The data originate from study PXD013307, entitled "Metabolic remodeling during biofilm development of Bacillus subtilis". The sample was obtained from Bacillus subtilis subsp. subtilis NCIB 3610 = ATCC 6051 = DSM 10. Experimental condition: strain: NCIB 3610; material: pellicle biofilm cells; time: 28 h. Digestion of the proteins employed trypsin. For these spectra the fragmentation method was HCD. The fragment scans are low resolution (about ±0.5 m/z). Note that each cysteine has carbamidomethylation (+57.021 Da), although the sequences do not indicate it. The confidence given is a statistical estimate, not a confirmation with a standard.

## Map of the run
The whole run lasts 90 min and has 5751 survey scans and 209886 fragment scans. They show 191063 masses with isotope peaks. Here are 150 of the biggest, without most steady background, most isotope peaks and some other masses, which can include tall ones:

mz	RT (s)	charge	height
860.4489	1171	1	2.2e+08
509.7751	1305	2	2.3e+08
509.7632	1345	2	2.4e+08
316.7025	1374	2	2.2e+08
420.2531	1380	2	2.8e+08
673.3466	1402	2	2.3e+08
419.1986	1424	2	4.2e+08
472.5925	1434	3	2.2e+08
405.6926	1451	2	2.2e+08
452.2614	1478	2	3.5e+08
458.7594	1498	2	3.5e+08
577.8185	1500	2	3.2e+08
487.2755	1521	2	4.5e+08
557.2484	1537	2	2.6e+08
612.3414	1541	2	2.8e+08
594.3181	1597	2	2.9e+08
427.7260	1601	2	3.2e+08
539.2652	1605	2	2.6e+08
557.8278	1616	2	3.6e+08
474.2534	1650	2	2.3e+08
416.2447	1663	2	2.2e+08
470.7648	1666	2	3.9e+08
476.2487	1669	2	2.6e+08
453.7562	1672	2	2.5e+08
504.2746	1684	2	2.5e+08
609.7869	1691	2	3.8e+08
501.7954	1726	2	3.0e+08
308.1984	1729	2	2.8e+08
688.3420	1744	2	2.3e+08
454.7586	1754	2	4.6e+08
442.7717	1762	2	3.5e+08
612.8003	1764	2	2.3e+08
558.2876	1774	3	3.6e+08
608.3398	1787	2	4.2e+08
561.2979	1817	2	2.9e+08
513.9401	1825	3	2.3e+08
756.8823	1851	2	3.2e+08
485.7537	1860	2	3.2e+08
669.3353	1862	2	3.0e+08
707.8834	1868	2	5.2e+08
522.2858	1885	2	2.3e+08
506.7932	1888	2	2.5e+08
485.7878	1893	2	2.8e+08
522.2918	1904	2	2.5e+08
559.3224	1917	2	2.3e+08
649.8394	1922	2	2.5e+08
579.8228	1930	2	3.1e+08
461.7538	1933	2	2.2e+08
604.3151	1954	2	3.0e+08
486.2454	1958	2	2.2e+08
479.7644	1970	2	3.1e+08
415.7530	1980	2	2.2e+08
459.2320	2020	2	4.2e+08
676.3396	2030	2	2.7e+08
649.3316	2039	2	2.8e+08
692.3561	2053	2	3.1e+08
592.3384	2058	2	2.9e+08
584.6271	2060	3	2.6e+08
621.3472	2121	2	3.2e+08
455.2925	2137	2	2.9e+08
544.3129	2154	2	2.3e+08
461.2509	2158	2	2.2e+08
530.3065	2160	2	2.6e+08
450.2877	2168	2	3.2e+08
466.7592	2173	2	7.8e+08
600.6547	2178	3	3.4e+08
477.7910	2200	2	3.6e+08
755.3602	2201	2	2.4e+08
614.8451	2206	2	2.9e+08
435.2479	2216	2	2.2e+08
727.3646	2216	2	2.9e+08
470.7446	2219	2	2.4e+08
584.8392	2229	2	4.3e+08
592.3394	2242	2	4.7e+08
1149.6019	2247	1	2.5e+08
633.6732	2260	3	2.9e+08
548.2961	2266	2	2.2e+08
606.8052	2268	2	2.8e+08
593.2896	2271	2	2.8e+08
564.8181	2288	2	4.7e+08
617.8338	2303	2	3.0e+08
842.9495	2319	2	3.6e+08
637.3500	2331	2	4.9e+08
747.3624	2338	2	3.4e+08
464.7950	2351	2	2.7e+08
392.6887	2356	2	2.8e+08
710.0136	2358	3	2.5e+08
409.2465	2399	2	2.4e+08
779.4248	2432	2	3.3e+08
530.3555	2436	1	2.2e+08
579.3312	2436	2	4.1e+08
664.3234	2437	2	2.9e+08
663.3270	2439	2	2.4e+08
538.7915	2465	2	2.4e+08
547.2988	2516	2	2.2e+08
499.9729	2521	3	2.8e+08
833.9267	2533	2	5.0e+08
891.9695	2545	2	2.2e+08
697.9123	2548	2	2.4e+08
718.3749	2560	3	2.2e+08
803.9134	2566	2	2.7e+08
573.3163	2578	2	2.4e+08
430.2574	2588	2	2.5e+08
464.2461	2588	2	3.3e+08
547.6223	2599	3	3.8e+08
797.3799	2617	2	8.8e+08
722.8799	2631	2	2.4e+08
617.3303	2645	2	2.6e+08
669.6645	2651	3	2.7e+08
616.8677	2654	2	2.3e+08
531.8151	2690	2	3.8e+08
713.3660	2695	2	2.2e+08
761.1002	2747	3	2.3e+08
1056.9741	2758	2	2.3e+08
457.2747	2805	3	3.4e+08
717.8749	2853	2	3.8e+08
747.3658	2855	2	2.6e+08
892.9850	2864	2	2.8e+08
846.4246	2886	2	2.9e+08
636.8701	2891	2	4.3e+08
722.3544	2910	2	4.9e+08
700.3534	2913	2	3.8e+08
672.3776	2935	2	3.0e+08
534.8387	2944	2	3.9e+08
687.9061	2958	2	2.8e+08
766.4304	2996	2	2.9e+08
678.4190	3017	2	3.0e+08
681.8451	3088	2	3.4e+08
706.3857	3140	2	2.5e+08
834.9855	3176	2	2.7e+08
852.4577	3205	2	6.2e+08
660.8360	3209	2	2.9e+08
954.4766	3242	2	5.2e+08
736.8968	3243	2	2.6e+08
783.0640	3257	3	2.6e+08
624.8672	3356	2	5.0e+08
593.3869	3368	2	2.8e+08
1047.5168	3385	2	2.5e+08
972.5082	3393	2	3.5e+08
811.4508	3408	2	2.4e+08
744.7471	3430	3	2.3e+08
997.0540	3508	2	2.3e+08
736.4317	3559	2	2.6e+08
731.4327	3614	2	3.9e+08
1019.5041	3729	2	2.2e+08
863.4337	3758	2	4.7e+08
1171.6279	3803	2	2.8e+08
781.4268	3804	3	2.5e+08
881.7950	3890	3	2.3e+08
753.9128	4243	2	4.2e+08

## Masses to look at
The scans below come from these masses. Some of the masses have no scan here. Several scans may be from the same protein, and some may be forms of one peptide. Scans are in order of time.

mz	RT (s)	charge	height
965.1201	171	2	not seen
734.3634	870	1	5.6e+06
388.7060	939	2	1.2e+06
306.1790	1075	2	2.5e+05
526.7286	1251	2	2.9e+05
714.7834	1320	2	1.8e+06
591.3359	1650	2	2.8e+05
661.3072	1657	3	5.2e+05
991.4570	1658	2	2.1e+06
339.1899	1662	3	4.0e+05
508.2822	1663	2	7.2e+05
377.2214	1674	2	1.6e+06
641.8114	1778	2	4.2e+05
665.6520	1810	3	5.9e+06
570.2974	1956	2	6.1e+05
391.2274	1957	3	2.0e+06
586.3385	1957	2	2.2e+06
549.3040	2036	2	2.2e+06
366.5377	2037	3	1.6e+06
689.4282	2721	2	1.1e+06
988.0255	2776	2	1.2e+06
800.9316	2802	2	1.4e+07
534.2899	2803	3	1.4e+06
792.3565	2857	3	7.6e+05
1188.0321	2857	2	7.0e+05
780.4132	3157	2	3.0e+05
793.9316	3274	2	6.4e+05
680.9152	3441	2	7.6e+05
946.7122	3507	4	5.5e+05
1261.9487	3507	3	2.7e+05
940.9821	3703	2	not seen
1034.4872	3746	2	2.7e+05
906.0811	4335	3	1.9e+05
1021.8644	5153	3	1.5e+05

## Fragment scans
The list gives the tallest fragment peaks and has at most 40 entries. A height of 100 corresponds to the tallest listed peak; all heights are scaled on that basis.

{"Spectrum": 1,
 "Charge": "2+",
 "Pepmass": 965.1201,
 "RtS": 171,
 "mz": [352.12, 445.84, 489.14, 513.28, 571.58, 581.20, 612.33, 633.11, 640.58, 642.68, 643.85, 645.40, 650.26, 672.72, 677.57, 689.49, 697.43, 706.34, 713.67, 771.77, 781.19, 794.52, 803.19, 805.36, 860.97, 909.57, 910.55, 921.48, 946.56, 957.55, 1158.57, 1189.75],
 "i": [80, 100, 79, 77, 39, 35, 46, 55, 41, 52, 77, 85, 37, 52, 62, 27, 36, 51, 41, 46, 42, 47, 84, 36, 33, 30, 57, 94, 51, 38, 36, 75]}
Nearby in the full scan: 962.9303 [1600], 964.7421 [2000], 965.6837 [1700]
Hits: not identified

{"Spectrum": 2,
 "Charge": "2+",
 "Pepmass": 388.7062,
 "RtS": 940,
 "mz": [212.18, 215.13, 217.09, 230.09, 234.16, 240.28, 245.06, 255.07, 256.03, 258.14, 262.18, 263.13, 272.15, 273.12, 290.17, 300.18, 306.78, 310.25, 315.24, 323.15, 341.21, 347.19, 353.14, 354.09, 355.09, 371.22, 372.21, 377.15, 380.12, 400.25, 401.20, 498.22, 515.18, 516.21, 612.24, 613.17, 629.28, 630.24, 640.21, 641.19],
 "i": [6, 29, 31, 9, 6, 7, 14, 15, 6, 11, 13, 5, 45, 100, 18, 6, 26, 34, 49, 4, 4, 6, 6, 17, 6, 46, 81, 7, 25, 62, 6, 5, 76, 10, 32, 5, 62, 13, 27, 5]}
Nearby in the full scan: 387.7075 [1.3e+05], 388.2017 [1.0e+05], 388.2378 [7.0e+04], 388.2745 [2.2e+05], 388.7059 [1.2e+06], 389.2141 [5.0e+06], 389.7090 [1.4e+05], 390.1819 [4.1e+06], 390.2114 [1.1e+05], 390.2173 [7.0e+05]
Hits: unidentified

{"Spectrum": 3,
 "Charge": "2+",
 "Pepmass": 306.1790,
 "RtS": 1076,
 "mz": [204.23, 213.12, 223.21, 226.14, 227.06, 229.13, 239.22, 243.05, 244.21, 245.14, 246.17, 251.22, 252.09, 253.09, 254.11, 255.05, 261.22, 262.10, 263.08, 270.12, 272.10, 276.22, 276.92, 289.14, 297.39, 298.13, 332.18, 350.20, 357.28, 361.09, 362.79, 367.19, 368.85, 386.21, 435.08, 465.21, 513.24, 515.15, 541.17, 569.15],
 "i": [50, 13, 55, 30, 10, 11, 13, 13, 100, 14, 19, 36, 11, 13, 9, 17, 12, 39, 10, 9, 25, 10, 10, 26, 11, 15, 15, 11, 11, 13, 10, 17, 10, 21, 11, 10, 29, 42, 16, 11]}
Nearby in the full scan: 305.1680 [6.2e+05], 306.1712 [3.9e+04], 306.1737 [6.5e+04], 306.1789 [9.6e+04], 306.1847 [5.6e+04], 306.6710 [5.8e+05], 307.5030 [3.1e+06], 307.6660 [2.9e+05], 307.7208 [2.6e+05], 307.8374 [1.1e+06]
Hits: unknown

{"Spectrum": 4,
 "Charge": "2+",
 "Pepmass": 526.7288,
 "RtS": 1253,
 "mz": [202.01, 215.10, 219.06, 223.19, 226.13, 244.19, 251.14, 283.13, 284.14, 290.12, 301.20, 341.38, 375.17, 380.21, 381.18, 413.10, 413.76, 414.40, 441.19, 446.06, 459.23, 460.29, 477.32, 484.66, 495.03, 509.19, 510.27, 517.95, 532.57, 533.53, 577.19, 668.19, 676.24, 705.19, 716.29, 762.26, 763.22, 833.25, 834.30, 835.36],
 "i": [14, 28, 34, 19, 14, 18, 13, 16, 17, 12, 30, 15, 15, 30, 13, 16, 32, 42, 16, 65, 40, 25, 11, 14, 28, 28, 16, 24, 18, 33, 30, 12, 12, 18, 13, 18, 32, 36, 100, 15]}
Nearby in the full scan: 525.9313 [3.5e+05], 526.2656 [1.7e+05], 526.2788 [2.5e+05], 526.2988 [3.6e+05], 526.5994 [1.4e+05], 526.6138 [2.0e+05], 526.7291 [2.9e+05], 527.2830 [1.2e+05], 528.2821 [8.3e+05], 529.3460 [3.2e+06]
Hits: {"ESMQMAAER": "weak, 55%"}
Peak labels: y4 446.06 | y5 577.19 | parent-18^2 517.95 | y6 705.19 | y3 375.17

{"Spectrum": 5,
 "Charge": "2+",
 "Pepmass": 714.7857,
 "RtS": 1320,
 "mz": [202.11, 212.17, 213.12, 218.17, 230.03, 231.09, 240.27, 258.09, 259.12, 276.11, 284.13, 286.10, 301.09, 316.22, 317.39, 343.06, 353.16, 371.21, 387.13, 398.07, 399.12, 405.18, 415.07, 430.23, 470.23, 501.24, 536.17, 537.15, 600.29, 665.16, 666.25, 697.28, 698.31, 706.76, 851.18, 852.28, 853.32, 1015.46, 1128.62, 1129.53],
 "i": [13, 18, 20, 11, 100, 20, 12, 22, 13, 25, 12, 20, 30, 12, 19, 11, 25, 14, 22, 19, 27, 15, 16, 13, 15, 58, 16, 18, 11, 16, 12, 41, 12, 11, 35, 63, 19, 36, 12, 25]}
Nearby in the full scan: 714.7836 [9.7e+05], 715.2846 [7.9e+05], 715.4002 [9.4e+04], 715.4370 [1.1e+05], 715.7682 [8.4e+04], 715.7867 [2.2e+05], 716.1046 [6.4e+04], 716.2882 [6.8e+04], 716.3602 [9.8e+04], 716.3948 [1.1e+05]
Hits: {"DNANYGEEMEEK": "very strong, 99%"}
Peak labels: b2 230.03 | y7 851.18 | b3 301.09 | y2 276.11 | a4 or y3-18 387.13 | y2-18 258.09 | b2-17 213.12 | b4-17 398.07 | y5 665.16 | y4 536.17 | b4 415.07 | y3 405.18 | a2 202.11 | b3-17 284.13 | y10^2 600.29

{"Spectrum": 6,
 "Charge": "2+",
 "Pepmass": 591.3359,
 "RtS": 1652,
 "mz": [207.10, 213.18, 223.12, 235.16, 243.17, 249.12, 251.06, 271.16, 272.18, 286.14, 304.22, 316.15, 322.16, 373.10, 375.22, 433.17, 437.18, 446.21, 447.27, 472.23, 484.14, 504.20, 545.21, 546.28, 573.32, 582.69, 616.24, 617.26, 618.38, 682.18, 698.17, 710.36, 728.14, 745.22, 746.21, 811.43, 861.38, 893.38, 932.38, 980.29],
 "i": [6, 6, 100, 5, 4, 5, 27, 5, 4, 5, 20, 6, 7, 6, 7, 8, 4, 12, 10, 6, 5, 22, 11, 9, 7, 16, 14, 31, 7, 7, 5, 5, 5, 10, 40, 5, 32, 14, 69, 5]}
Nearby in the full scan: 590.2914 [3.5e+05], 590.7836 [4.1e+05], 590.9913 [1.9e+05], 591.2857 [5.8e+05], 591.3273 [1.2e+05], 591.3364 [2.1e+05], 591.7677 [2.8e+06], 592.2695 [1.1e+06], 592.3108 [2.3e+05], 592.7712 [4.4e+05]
Hits: {"RDVIPETPVR": "strong, 90%"}
Peak labels: b9^2 or y9-18^2 504.20 | y8-17 893.38 | y4 472.23 | b6 710.36 | b4 484.14

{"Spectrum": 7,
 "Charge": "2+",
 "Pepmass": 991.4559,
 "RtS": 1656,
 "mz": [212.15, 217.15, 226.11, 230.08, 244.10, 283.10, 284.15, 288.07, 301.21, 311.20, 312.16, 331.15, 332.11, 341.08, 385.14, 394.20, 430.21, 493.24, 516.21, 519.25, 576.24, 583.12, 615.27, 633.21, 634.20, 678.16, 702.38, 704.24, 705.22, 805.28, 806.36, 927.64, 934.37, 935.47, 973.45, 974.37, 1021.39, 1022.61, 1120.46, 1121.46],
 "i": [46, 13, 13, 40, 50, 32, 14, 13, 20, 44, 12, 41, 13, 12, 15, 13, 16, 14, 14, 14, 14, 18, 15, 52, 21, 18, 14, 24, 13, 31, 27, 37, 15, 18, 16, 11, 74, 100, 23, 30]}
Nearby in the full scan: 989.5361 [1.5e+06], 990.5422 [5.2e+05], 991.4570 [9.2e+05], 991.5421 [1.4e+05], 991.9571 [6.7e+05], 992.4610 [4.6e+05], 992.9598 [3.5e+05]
Hits: {"AASVTDSETVSETAGGGMSPK": "very strong, 99%"}
Peak labels: y11 1021.39 | y7 633.21 | y2 244.10 | b4-18 311.20 | y3 331.15 | b3 230.08 | y9 805.28 | y8 704.24 | y12 1120.46 | y7 M+1 634.20 | a4 301.21 | b5 430.21 | y7-18 615.27 | y10 934.37 | y6 576.24 | y5 519.25 | y8 M+1 705.22 | y2-18 226.11

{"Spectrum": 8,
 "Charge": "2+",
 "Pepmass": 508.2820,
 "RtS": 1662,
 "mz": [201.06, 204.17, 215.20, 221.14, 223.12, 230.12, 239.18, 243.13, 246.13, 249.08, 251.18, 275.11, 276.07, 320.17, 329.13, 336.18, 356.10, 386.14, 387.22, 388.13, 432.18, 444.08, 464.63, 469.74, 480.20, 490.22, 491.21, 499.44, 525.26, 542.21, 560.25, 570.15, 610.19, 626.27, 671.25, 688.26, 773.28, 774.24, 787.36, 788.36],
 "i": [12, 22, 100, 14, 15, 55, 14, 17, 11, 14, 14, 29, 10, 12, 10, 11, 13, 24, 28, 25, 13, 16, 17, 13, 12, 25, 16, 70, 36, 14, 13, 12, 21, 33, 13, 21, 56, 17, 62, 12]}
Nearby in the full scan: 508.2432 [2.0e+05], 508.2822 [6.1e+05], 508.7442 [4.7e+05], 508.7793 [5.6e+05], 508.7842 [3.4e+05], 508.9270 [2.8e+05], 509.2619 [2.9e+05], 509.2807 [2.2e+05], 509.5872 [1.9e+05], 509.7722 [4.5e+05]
Hits: {"EIFTHIAGK": "very strong, 99%"}
Peak labels: a2 215.20 | parent-18^2 499.44 | y7 773.28 | y5 525.26 | y6 626.27 | y3 275.11 | y7^2 387.22 | y2 204.17 | b5-18 610.19 | y7 M+1 774.24 | b2 243.13

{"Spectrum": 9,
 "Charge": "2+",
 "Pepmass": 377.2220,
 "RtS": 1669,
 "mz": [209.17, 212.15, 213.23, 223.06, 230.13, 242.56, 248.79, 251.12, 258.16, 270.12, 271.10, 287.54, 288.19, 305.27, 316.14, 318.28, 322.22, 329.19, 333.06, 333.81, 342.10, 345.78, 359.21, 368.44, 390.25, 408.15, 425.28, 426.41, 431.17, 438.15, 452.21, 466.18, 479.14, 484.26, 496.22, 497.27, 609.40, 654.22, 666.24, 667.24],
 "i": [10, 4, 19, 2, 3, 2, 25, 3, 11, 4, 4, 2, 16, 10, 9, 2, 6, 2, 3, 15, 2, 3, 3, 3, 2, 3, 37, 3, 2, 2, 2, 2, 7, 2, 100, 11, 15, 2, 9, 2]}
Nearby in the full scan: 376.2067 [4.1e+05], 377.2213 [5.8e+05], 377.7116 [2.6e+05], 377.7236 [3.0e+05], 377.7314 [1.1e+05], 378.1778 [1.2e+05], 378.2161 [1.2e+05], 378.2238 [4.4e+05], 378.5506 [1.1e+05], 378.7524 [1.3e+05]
Hits: no peptide assigned

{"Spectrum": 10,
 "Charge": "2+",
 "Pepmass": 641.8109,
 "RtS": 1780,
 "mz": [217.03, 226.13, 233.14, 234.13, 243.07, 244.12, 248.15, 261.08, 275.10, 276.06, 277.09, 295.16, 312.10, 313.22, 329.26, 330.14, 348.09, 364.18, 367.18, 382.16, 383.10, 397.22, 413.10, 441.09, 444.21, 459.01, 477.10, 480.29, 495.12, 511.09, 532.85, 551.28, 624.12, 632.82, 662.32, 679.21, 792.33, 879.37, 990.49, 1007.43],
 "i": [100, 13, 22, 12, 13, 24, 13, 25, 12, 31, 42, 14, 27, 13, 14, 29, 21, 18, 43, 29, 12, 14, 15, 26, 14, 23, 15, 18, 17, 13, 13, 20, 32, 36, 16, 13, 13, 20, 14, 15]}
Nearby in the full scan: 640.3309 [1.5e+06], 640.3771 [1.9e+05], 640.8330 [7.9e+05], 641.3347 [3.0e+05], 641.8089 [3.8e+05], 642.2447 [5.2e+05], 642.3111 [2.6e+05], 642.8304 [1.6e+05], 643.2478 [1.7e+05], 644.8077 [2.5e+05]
Hits: {"DCQSIQAIGYK": "very strong, 99%"}
Peak labels: y3 367.18 | parent-18^2 632.82 | b2 276.06 | y8 879.37 | y5 551.28 | y4 480.29 | y6-17 662.32 | y9 1007.43 | y9-17 990.49 | y6 679.21 | y7 792.33 | a2 248.15

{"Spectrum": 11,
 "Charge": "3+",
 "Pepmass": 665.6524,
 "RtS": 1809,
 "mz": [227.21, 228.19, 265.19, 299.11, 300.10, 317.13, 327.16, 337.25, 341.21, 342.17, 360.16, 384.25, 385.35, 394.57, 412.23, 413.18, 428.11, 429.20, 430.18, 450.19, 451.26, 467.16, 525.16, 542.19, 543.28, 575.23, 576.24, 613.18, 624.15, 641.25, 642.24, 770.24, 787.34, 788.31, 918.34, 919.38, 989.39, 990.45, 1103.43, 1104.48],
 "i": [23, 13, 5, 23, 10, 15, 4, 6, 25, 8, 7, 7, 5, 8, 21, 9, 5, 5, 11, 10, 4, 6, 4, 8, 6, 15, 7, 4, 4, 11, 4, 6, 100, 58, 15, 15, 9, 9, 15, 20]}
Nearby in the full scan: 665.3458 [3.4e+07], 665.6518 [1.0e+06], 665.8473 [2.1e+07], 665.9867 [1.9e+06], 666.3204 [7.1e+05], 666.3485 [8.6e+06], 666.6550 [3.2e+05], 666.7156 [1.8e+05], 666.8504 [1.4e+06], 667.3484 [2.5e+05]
Hits: {"SSIDALEGESVSEDSKVDK": "weak, 60%"}
Peak labels: b10 989.39

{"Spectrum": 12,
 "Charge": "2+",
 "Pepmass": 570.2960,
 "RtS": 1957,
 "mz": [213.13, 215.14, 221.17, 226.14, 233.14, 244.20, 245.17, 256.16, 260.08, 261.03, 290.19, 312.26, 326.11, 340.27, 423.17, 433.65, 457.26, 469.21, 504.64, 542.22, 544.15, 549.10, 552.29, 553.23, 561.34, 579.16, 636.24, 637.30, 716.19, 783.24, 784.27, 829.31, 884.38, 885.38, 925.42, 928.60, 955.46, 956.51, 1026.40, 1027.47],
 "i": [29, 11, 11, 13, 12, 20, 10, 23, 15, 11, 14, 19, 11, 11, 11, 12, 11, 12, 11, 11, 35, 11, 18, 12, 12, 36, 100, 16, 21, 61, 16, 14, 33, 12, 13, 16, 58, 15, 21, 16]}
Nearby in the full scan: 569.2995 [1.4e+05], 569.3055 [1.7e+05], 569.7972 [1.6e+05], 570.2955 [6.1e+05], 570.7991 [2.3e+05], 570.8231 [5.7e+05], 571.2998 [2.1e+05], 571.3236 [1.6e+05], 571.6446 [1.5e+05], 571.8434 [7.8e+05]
Hits: {"IAATFGPYSGR": "very strong, 99%"}
Peak labels: y6 636.24 | y7 783.24 | y9 955.46 | y5 579.16 | y8 884.38 | b3 256.16 | y10 1026.40 | y6 M+1 637.30 | y7 M+1 784.27 | y10 M+1 1027.47 | y9 M+1 956.51 | y5^2 290.19 | y8 M+1 885.38 | y2-17 215.14

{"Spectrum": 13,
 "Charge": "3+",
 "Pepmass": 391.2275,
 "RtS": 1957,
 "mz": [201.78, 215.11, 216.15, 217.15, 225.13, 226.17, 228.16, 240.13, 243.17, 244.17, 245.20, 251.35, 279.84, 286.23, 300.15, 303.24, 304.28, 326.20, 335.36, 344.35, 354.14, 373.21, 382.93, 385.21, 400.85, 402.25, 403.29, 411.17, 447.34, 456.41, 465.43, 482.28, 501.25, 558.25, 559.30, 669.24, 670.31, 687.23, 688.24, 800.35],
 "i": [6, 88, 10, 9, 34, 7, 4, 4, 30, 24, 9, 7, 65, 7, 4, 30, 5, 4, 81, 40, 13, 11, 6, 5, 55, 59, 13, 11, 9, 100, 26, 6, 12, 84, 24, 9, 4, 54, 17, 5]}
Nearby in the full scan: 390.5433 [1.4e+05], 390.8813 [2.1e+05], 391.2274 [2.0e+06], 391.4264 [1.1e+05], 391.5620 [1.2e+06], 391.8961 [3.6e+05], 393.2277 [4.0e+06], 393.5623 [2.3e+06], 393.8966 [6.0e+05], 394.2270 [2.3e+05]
Hits: {"ELELEGVVKR": "very strong, 99%"}
Peak labels: a2 215.11 | y5 558.25 | y5^2 279.84 | y3 402.25 | y7^2 400.85 | y6 687.23 | y6^2 344.35 | b2-18 225.13 | b2 243.17 | y2 303.24 | y8^2 465.43 | y5 M+1 559.30 | y6 M+1 688.24 | b3-18 354.14 | y3 M+1 403.29 | y4 501.25 | y2-17 286.23 | y4^2 251.35 | y3^2 201.78 | y7 800.35

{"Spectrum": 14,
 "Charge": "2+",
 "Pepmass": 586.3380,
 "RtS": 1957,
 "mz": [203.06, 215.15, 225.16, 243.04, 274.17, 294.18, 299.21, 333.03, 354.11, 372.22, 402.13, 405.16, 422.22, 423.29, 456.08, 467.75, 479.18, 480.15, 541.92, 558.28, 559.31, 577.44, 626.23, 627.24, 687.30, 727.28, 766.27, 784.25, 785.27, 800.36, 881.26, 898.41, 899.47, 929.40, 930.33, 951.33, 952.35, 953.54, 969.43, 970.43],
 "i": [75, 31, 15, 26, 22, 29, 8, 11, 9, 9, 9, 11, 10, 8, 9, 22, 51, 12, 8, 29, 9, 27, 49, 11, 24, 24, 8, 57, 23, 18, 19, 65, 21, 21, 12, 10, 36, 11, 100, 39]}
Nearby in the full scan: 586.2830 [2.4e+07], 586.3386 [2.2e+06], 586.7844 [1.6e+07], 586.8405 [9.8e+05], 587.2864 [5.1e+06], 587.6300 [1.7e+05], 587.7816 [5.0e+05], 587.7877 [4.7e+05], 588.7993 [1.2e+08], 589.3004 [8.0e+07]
The same neutral mass as scan 13, in a different charge state and at about the same time. Recurring here: that scan's b2, y3, y5, y6 and y7.
Hits: {"ELELEGVVKR": "very strong, 99%"}
Peak labels: a2 215.15 | y5 558.28 | parent-18^2 577.44 | b2 243.04 | y6 687.30 | y8 929.40 | y7 800.36 | y8 M+1 930.33 | y3 402.13 | b3 372.22 | y5 M+1 559.31 | b3-18 354.11

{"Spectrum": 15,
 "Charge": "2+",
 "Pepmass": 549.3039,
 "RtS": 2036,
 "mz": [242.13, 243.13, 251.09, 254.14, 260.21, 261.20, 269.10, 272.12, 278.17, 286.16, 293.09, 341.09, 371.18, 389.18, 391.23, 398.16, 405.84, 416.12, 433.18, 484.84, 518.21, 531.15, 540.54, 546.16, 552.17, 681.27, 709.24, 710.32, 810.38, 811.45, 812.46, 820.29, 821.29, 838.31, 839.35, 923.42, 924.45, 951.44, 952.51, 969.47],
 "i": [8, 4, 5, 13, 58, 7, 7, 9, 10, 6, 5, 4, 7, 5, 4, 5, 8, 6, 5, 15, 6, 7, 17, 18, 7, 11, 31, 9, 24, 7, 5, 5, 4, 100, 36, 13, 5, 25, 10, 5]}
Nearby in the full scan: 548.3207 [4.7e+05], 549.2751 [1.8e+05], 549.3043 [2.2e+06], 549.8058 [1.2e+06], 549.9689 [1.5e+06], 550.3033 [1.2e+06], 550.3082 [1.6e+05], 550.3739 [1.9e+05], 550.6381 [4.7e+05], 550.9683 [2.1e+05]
Hits: {"ERFLYELK": "very strong, 99%"}
Peak labels: b6 838.31 | y2 260.21 | b6 M+1 839.35 | b5 709.24 | b7 951.44 | a6 810.38 | b4 546.16 | parent-18^2 540.54 | y7^2 484.84 | a7 923.42 | a5 681.27 | b7 M+1 952.51 | b5 M+1 710.32 | y2-18 242.13 | b2-17 269.10 | y4 552.17 | y3-18 371.18 | b2 286.16 | a4 518.21 | b3-17 416.12 | b6-18 820.29 | b3 433.18 | y3 389.18

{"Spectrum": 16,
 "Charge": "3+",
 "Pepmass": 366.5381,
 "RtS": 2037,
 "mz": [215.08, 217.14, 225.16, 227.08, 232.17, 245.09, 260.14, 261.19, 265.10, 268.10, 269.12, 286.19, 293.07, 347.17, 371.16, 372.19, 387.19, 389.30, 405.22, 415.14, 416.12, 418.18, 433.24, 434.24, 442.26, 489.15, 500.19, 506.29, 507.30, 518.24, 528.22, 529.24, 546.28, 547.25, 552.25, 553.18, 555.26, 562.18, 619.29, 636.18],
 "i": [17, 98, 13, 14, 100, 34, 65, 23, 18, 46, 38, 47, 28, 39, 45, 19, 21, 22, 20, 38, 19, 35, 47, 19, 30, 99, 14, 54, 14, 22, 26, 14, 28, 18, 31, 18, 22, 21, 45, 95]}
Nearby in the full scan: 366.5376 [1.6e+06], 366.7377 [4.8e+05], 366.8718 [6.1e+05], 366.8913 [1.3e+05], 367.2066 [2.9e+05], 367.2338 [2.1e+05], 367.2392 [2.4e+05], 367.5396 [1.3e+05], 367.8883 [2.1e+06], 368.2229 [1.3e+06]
Same neutral mass as scan 15, at another charge and at about the same time. The peaks in common include scan 15's b2, b3, b4, y2, y3 and y4.
Hits: {"ERFLYELK": "very strong, 99%"}
Peak labels: b3^2 217.14 | y2 260.14 | b3 433.24 | b2 286.19 | y4 552.25 | b4 546.28 | y3 389.30 | a3 405.22 | b3 M+1 434.24

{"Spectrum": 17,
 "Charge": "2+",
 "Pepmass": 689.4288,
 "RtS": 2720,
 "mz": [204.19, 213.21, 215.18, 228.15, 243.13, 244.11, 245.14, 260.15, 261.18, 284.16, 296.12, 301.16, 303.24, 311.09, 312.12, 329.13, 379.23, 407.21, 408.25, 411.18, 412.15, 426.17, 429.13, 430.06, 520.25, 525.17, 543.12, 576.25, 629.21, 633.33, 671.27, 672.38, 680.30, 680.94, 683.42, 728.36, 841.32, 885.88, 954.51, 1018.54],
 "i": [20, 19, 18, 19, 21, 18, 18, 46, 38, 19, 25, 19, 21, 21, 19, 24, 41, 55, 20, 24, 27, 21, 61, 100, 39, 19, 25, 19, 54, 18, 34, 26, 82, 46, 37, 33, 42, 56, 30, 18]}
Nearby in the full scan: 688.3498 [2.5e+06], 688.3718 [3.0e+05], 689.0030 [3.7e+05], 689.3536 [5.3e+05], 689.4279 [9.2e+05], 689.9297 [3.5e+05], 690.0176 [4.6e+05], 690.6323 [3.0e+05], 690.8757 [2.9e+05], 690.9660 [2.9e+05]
Hits: {"QPVVILVGPTAVGK": "strong, 90%"}
Peak labels: parent-18^2 680.30 | b4-17 407.21 | y7 629.21 | y9 841.32 | b5-17 520.25 | y8 728.36 | y10 954.51 | y3 303.24 | b4-17 M+1 408.25 | y2 204.19 | b6-17 633.33

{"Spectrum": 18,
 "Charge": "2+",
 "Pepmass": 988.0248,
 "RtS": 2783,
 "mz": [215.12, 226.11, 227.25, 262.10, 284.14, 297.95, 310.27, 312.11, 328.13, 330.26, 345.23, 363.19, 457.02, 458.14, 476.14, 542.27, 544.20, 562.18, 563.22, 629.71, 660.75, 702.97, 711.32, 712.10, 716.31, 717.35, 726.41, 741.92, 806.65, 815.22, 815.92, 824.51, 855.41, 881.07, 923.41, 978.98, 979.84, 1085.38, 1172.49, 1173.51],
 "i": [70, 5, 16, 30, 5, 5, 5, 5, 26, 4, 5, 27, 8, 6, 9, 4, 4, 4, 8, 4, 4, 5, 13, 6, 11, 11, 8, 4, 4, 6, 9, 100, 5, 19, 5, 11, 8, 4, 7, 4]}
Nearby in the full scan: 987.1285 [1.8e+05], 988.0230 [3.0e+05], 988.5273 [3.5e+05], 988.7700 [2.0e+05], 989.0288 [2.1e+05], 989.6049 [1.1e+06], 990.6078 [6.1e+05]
Hits: {"DVIPETPVRIEYSLTDK": "very strong, 99%"}
Peak labels: y14^2 824.51 | b2 215.12 | y2 262.10 | y3 363.19 | b3 328.13 | y15^2 881.07 | y12^2 711.32 | parent-18^2 978.98 | y4 476.14 | y14-18^2 or y14-17^2 815.92 | y5 563.22 | y6 726.41 | y3-18 345.23 | b3-18 310.27 | y7 855.41 | y11^2 660.75

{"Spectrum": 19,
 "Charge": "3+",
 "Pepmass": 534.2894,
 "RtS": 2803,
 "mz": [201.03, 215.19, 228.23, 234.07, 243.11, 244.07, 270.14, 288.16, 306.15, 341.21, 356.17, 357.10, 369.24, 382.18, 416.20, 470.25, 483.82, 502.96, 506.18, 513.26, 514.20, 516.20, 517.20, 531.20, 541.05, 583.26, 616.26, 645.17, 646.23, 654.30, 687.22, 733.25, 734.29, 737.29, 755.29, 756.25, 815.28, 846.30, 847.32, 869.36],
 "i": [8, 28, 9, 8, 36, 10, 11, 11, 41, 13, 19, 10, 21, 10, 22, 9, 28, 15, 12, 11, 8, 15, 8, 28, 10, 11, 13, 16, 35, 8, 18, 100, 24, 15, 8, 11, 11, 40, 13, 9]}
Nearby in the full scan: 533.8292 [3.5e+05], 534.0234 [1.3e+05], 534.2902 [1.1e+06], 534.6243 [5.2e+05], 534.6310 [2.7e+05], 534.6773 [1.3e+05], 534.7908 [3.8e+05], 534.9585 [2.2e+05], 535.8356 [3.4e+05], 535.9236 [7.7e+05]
Hits: {"IEILNATLSDDQLR": "very strong, 99%"}
Peak labels: y6 733.25 | y7 846.30 | b2 243.11 | y5 646.23 | y4 531.20 | y6 M+1 734.29 | y3 416.20 | b7-18^2 369.24 | b3 356.17 | b7-18 737.29 | y7 M+1 847.32 | y2-18 270.14 | b5 583.26 | y2 288.16 | b7 755.29 | b6 654.30

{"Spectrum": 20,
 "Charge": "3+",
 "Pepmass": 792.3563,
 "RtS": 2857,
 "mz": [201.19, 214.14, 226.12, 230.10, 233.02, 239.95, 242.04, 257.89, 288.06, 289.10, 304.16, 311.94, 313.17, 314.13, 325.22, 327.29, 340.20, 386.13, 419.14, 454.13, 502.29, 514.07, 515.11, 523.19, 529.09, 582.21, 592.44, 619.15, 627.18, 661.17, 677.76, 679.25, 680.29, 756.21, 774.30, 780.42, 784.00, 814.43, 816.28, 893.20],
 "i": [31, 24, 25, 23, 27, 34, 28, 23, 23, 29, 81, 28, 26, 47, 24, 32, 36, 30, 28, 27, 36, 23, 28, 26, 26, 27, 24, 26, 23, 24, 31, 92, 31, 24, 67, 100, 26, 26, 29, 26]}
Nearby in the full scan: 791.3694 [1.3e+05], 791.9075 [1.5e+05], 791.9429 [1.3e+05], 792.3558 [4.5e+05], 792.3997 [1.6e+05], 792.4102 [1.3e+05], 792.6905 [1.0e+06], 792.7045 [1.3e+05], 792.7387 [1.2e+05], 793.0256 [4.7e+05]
Hits: {"MDYPLNEQSFEQITPYDER": "strong, 90%"}
Peak labels: y6 780.42 | y5 679.25 | y2 304.16 | y5^2 340.20 | y5 M+1 680.29 | b11^2 677.76 | y3 419.14 | y4 582.21 | y5-18 661.17

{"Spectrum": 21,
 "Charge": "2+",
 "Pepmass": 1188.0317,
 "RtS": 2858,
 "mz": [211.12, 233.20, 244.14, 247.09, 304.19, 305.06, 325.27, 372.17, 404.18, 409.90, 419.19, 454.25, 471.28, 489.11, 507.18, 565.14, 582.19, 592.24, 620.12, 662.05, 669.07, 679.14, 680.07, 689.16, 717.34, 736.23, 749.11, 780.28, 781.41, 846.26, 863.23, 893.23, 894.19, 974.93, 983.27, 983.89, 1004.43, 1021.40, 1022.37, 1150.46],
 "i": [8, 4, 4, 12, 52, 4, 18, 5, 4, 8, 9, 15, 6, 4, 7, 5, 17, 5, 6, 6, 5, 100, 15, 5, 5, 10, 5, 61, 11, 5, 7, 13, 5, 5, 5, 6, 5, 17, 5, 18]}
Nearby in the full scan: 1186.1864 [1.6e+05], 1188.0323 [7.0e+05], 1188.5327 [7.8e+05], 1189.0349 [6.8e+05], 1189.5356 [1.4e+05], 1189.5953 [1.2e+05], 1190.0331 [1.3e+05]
The same neutral mass as scan 20, in a different charge state and at about the same time. Recurring here: that scan's y2, y3, y4, y5 and y6.
Hits: {"MDYPLNEQSFEQITPYDER": "very strong, 99%"}
Peak labels: y5 679.14 | y6 780.28 | y2 304.19 | y9 1150.46 | y8 1021.40 | y4 582.19 | y5 M+1 680.07 | y7 893.23 | b2 247.09 | y6 M+1 781.41 | y3 419.19 | b3 409.90 | b4 507.18 | b7 863.23 | b5 620.12 | y4-17 565.14 | y7 M+1 894.19 | b6-17 717.34 | a5 592.24 | y8-17 1004.43 | b7-17 846.26 | y8 M+1 1022.37 | b4-18 489.11

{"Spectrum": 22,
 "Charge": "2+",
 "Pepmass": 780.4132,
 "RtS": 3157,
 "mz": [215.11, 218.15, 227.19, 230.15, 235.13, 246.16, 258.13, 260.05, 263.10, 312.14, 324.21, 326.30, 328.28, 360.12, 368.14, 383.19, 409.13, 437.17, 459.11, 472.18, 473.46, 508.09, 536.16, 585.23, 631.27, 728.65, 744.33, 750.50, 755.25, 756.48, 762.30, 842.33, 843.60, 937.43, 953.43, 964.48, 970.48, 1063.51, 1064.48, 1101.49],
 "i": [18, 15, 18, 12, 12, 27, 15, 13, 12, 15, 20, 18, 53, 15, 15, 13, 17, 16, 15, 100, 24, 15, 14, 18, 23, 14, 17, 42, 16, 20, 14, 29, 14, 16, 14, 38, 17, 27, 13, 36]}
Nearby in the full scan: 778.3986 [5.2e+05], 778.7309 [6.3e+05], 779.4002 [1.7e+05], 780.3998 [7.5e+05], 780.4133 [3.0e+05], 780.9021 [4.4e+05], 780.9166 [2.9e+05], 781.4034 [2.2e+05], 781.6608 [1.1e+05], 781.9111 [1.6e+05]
Hits: {"VDLMMQSGLLPEVK": "very strong, 99%"}
Peak labels: y4 472.18 | b3 328.28 | y10 1101.49 | y8 842.33 | y2 246.16 | y5 585.23 | b2 215.11 | y9 970.48 | y7 755.25 | b4 459.11 | y9-17 953.43

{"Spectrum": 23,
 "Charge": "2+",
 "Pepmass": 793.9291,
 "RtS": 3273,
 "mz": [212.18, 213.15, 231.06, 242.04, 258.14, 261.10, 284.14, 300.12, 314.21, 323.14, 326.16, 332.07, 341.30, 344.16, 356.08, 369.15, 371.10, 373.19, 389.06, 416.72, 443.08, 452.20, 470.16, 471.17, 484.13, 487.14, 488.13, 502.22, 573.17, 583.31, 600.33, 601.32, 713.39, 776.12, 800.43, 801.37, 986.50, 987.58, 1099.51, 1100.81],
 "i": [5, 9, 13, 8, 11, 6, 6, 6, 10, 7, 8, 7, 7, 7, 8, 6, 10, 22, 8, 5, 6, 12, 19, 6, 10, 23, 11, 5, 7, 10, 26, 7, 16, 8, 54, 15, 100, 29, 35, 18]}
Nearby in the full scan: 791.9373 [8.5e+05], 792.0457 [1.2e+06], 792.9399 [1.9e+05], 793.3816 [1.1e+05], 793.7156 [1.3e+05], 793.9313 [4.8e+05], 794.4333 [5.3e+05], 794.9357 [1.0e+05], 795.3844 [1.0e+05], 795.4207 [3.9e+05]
Hits: {"VGTTEIWSIINPTR": "very strong, 99%"}
Peak labels: y8 986.50 | y7 800.43 | y9 1099.51 | y5 600.33 | y4 487.14 | y3 373.19 | b5-18 or y4-17 470.16 | y6 713.39 | y7 M+1 801.37 | b3 258.14 | b6-18 or y5-17 583.31 | y3-17 356.08 | b6 601.32 | a6 573.17

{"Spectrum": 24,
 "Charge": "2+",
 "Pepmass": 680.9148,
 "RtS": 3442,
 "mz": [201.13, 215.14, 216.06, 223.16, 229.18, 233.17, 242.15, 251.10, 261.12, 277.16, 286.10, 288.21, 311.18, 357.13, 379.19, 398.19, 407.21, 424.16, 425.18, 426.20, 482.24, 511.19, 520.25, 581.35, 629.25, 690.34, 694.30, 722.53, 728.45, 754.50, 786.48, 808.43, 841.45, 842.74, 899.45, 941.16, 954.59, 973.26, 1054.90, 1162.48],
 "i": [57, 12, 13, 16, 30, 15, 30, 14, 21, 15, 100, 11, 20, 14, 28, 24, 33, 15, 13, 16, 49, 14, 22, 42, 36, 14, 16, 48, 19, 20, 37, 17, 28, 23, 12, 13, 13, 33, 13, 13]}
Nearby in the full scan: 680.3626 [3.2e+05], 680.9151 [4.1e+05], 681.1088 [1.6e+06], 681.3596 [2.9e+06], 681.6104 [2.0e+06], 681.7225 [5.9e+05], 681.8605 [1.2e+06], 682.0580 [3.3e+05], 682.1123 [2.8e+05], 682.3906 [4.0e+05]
Against scan 17, the neutral mass is about 17.03 Da lighter. Recurring here: scan 17's y7, y8, y9 and y10.
Hits: {"(pyro)-QPVVILVGPTAVGK": "strong, 90%"}
Peak labels: y3-17 286.10 | y7 629.25 | b4 407.21 | a4 379.19 | y9 841.45 | b5 520.25 | y8 728.45 | y4-17 357.13 | y10 954.59

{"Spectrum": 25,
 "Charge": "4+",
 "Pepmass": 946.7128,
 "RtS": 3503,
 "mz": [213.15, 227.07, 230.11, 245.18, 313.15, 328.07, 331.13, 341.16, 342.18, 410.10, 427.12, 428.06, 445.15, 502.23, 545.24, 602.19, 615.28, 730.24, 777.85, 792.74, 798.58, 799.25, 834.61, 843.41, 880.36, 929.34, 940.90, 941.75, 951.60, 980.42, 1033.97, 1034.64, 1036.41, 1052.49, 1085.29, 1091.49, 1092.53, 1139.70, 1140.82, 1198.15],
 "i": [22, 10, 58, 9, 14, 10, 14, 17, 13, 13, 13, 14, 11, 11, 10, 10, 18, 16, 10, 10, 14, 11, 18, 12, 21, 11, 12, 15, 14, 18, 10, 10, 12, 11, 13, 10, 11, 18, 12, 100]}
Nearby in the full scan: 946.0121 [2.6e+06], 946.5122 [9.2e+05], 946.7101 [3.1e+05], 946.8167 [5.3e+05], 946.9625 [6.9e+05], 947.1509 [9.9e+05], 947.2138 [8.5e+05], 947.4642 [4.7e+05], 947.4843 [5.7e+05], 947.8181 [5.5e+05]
Hits: {"ITEQEMEGVPHHLIDILDPQDSFSTADYQSLVR": "strong, 90%"}
Peak labels: y7 880.36 | y10 1139.70 | b16^3 615.28 | y8 951.60 | b7-18 843.41 | b18^2 1036.41 | y10 M+1 1140.82 | y9 1052.49 | y9-18 1034.64

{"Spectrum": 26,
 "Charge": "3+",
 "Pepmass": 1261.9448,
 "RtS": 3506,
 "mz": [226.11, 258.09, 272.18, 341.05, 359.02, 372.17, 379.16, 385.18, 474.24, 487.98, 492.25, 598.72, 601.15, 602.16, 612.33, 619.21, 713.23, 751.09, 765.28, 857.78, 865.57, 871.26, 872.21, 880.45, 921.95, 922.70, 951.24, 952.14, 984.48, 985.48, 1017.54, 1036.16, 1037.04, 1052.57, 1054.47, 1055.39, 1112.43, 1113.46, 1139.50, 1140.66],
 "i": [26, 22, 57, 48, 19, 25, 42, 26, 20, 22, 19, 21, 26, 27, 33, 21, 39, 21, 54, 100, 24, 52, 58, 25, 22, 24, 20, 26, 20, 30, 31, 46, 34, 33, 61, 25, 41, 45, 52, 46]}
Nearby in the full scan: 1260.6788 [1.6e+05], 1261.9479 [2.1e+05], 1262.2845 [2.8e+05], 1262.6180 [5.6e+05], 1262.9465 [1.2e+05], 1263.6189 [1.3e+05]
The same neutral mass as scan 25, at another charge and at about the same time. Recurring here: that scan's b18^2, y7, y8, y9 and y10.
Hits: {"ITEQEMEGVPHHLIDILDPQDSFSTADYQSLVR": "strong, 90%"}
Peak labels: y6 765.28 | y10 1139.50 | b18^2 1036.16 | y10 M+1 1140.66 | y9 1052.57 | b9 1017.54 | y5 602.16 | b5 601.15 | y7 880.45 | b15^2 865.57 | b16^2 921.95 | y8 951.24 | y4 474.24

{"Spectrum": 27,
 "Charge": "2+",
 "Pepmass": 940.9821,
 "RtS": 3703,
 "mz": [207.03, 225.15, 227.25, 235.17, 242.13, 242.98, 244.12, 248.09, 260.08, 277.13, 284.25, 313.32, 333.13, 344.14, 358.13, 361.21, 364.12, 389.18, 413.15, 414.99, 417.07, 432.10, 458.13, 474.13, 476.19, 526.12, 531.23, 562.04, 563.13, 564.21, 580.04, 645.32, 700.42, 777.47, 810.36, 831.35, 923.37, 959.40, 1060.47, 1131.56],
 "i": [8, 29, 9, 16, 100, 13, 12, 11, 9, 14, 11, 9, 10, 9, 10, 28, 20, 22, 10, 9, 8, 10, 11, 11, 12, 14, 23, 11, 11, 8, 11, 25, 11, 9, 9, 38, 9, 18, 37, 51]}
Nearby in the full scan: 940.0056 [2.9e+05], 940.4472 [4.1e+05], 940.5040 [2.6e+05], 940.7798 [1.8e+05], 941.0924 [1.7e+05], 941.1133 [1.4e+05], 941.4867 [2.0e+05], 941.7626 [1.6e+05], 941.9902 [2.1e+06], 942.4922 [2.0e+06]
Hits: no confident match

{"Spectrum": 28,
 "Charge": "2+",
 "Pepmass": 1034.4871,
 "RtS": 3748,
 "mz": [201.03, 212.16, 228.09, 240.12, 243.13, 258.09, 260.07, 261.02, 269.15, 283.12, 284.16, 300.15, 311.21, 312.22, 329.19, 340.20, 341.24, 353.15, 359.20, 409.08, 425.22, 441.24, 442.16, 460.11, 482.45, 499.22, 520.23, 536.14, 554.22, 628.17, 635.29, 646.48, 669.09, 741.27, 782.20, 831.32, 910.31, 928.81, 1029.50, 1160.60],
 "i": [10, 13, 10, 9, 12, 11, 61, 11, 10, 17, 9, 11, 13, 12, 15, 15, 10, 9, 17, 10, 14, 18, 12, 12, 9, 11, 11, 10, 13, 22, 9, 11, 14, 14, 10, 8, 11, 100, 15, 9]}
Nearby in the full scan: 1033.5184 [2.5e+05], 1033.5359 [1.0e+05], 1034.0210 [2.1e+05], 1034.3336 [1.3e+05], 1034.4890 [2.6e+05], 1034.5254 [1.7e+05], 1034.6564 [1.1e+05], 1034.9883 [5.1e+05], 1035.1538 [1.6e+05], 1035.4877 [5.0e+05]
Hits: {"MQVTWFDMTPPVDMELK": "strong, 95%", "MQVTWFDMTPPVDMLEK": "very weak, 5%"}
The order of two neighbouring residues is in doubt.
Peak labels (best match): y8 928.81 | y2 or b2 260.07 | b5-18 628.17 | b3 359.20 | y9 1029.50 | b2-17 or y2-17 243.13 | b4 460.11 | b5 646.48 | y4 520.23 | y5 635.29 | y10 1160.60 | y7 831.32

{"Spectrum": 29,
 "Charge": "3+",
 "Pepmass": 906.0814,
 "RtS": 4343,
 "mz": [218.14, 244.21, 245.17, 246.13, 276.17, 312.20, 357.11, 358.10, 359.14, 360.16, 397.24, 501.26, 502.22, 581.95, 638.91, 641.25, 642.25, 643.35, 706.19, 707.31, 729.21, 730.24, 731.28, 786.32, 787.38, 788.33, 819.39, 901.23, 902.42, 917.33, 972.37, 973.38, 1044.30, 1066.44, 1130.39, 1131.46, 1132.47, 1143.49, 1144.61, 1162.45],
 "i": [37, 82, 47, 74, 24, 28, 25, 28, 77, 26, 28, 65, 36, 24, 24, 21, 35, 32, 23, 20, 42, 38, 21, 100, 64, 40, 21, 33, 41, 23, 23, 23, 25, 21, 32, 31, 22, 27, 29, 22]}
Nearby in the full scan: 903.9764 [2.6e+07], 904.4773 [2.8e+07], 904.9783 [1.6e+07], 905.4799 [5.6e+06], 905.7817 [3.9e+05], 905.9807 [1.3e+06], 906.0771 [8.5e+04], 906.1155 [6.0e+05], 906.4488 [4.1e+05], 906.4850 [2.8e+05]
Hits: no confident match

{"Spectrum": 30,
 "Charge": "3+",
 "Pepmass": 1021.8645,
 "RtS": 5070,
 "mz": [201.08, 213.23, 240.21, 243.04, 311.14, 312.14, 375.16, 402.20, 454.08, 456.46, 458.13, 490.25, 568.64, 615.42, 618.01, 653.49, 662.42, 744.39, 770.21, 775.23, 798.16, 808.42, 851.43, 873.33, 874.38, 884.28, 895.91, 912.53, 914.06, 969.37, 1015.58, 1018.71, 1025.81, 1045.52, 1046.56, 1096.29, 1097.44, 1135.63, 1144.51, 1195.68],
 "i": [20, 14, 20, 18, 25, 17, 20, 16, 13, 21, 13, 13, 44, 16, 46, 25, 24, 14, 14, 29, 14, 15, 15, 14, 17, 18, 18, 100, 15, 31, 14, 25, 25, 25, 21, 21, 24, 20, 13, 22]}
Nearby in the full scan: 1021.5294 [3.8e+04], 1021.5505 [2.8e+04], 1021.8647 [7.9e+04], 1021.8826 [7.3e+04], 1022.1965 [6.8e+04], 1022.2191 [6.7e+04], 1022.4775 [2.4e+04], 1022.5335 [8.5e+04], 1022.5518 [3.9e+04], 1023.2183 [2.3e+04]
Hits: none found

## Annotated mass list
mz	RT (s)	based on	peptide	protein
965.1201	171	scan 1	unknown	-
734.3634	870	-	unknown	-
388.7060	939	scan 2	unknown	-
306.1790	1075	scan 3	unknown	-
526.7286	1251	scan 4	ESMQMAAER (uncertain)	miaA, if the peptide is right
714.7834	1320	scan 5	DNANYGEEMEEK	yjbL
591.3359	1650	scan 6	RDVIPETPVR	yvaP
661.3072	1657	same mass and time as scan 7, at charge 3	AASVTDSETVSETAGGGMSPK	tuaF
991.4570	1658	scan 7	AASVTDSETVSETAGGGMSPK	tuaF
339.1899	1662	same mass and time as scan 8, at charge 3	EIFTHIAGK	miaA
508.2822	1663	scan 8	EIFTHIAGK	miaA
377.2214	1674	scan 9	unknown	-
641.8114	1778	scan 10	DCQSIQAIGYK	miaA
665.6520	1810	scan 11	SSIDALEGESVSEDSKVDK (uncertain)	tuaF, if the peptide is right
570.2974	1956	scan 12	IAATFGPYSGR	cotA
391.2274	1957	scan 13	ELELEGVVKR	yvaP
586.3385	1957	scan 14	ELELEGVVKR	yvaP
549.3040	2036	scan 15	ERFLYELK	tuaF
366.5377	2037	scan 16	ERFLYELK	tuaF
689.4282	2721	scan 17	QPVVILVGPTAVGK	miaA
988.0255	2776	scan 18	DVIPETPVRIEYSLTDK	yvaP
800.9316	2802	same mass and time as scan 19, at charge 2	IEILNATLSDDQLR	yjbL
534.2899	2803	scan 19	IEILNATLSDDQLR	yjbL
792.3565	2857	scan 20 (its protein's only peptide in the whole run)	MDYPLNEQSFEQITPYDER	cotT (rests on one peptide)
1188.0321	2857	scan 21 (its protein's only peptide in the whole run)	MDYPLNEQSFEQITPYDER	cotT (rests on one peptide)
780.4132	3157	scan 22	VDLMMQSGLLPEVK	miaA
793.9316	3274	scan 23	VGTTEIWSIINPTR	cotA
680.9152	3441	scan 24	(pyro)-QPVVILVGPTAVGK	miaA
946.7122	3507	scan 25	ITEQEMEGVPHHLIDILDPQDSFSTADYQSLVR	miaA
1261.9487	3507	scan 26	ITEQEMEGVPHHLIDILDPQDSFSTADYQSLVR	miaA
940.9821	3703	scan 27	unknown	-
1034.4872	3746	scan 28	MQVTWFDMTPPVDMELK	miaA
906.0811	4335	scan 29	unknown	-
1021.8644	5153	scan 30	unknown	-

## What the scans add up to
- Scans 5 and 19: 2 peptides of UPF0738 protein YjbL (yjbL, O31610). These scans cover residues 5-18 and 105-116 of its 122 residues.
- Scans 6, 13, 14 and 18: 3 peptides of Uncharacterized HTH-type transcriptional regulator YvaP (yvaP, O32238). These scans cover residues 57-83 of its 108 residues.
- Scans 7, 15 and 16: 2 peptides of Teichuronic acid biosynthesis protein TuaF (tuaF, O32269). These scans cover residues 163-170 and 178-198 of its 226 residues. Scan 11 may belong here too.
- Scans 8, 10, 17, 22, 24, 25, 26 and 28: 6 peptides of tRNA dimethylallyltransferase (miaA, O31795). These scans cover residues 6-19, 53-85, 214-227, 236-246, 284-300 and 303-311 of its 314 residues. Scan 4 may belong here too.
- Scans 12 and 23: 2 peptides of Laccase (cotA, P07788). These scans cover residues 403-416 and 477-487 of its 513 residues.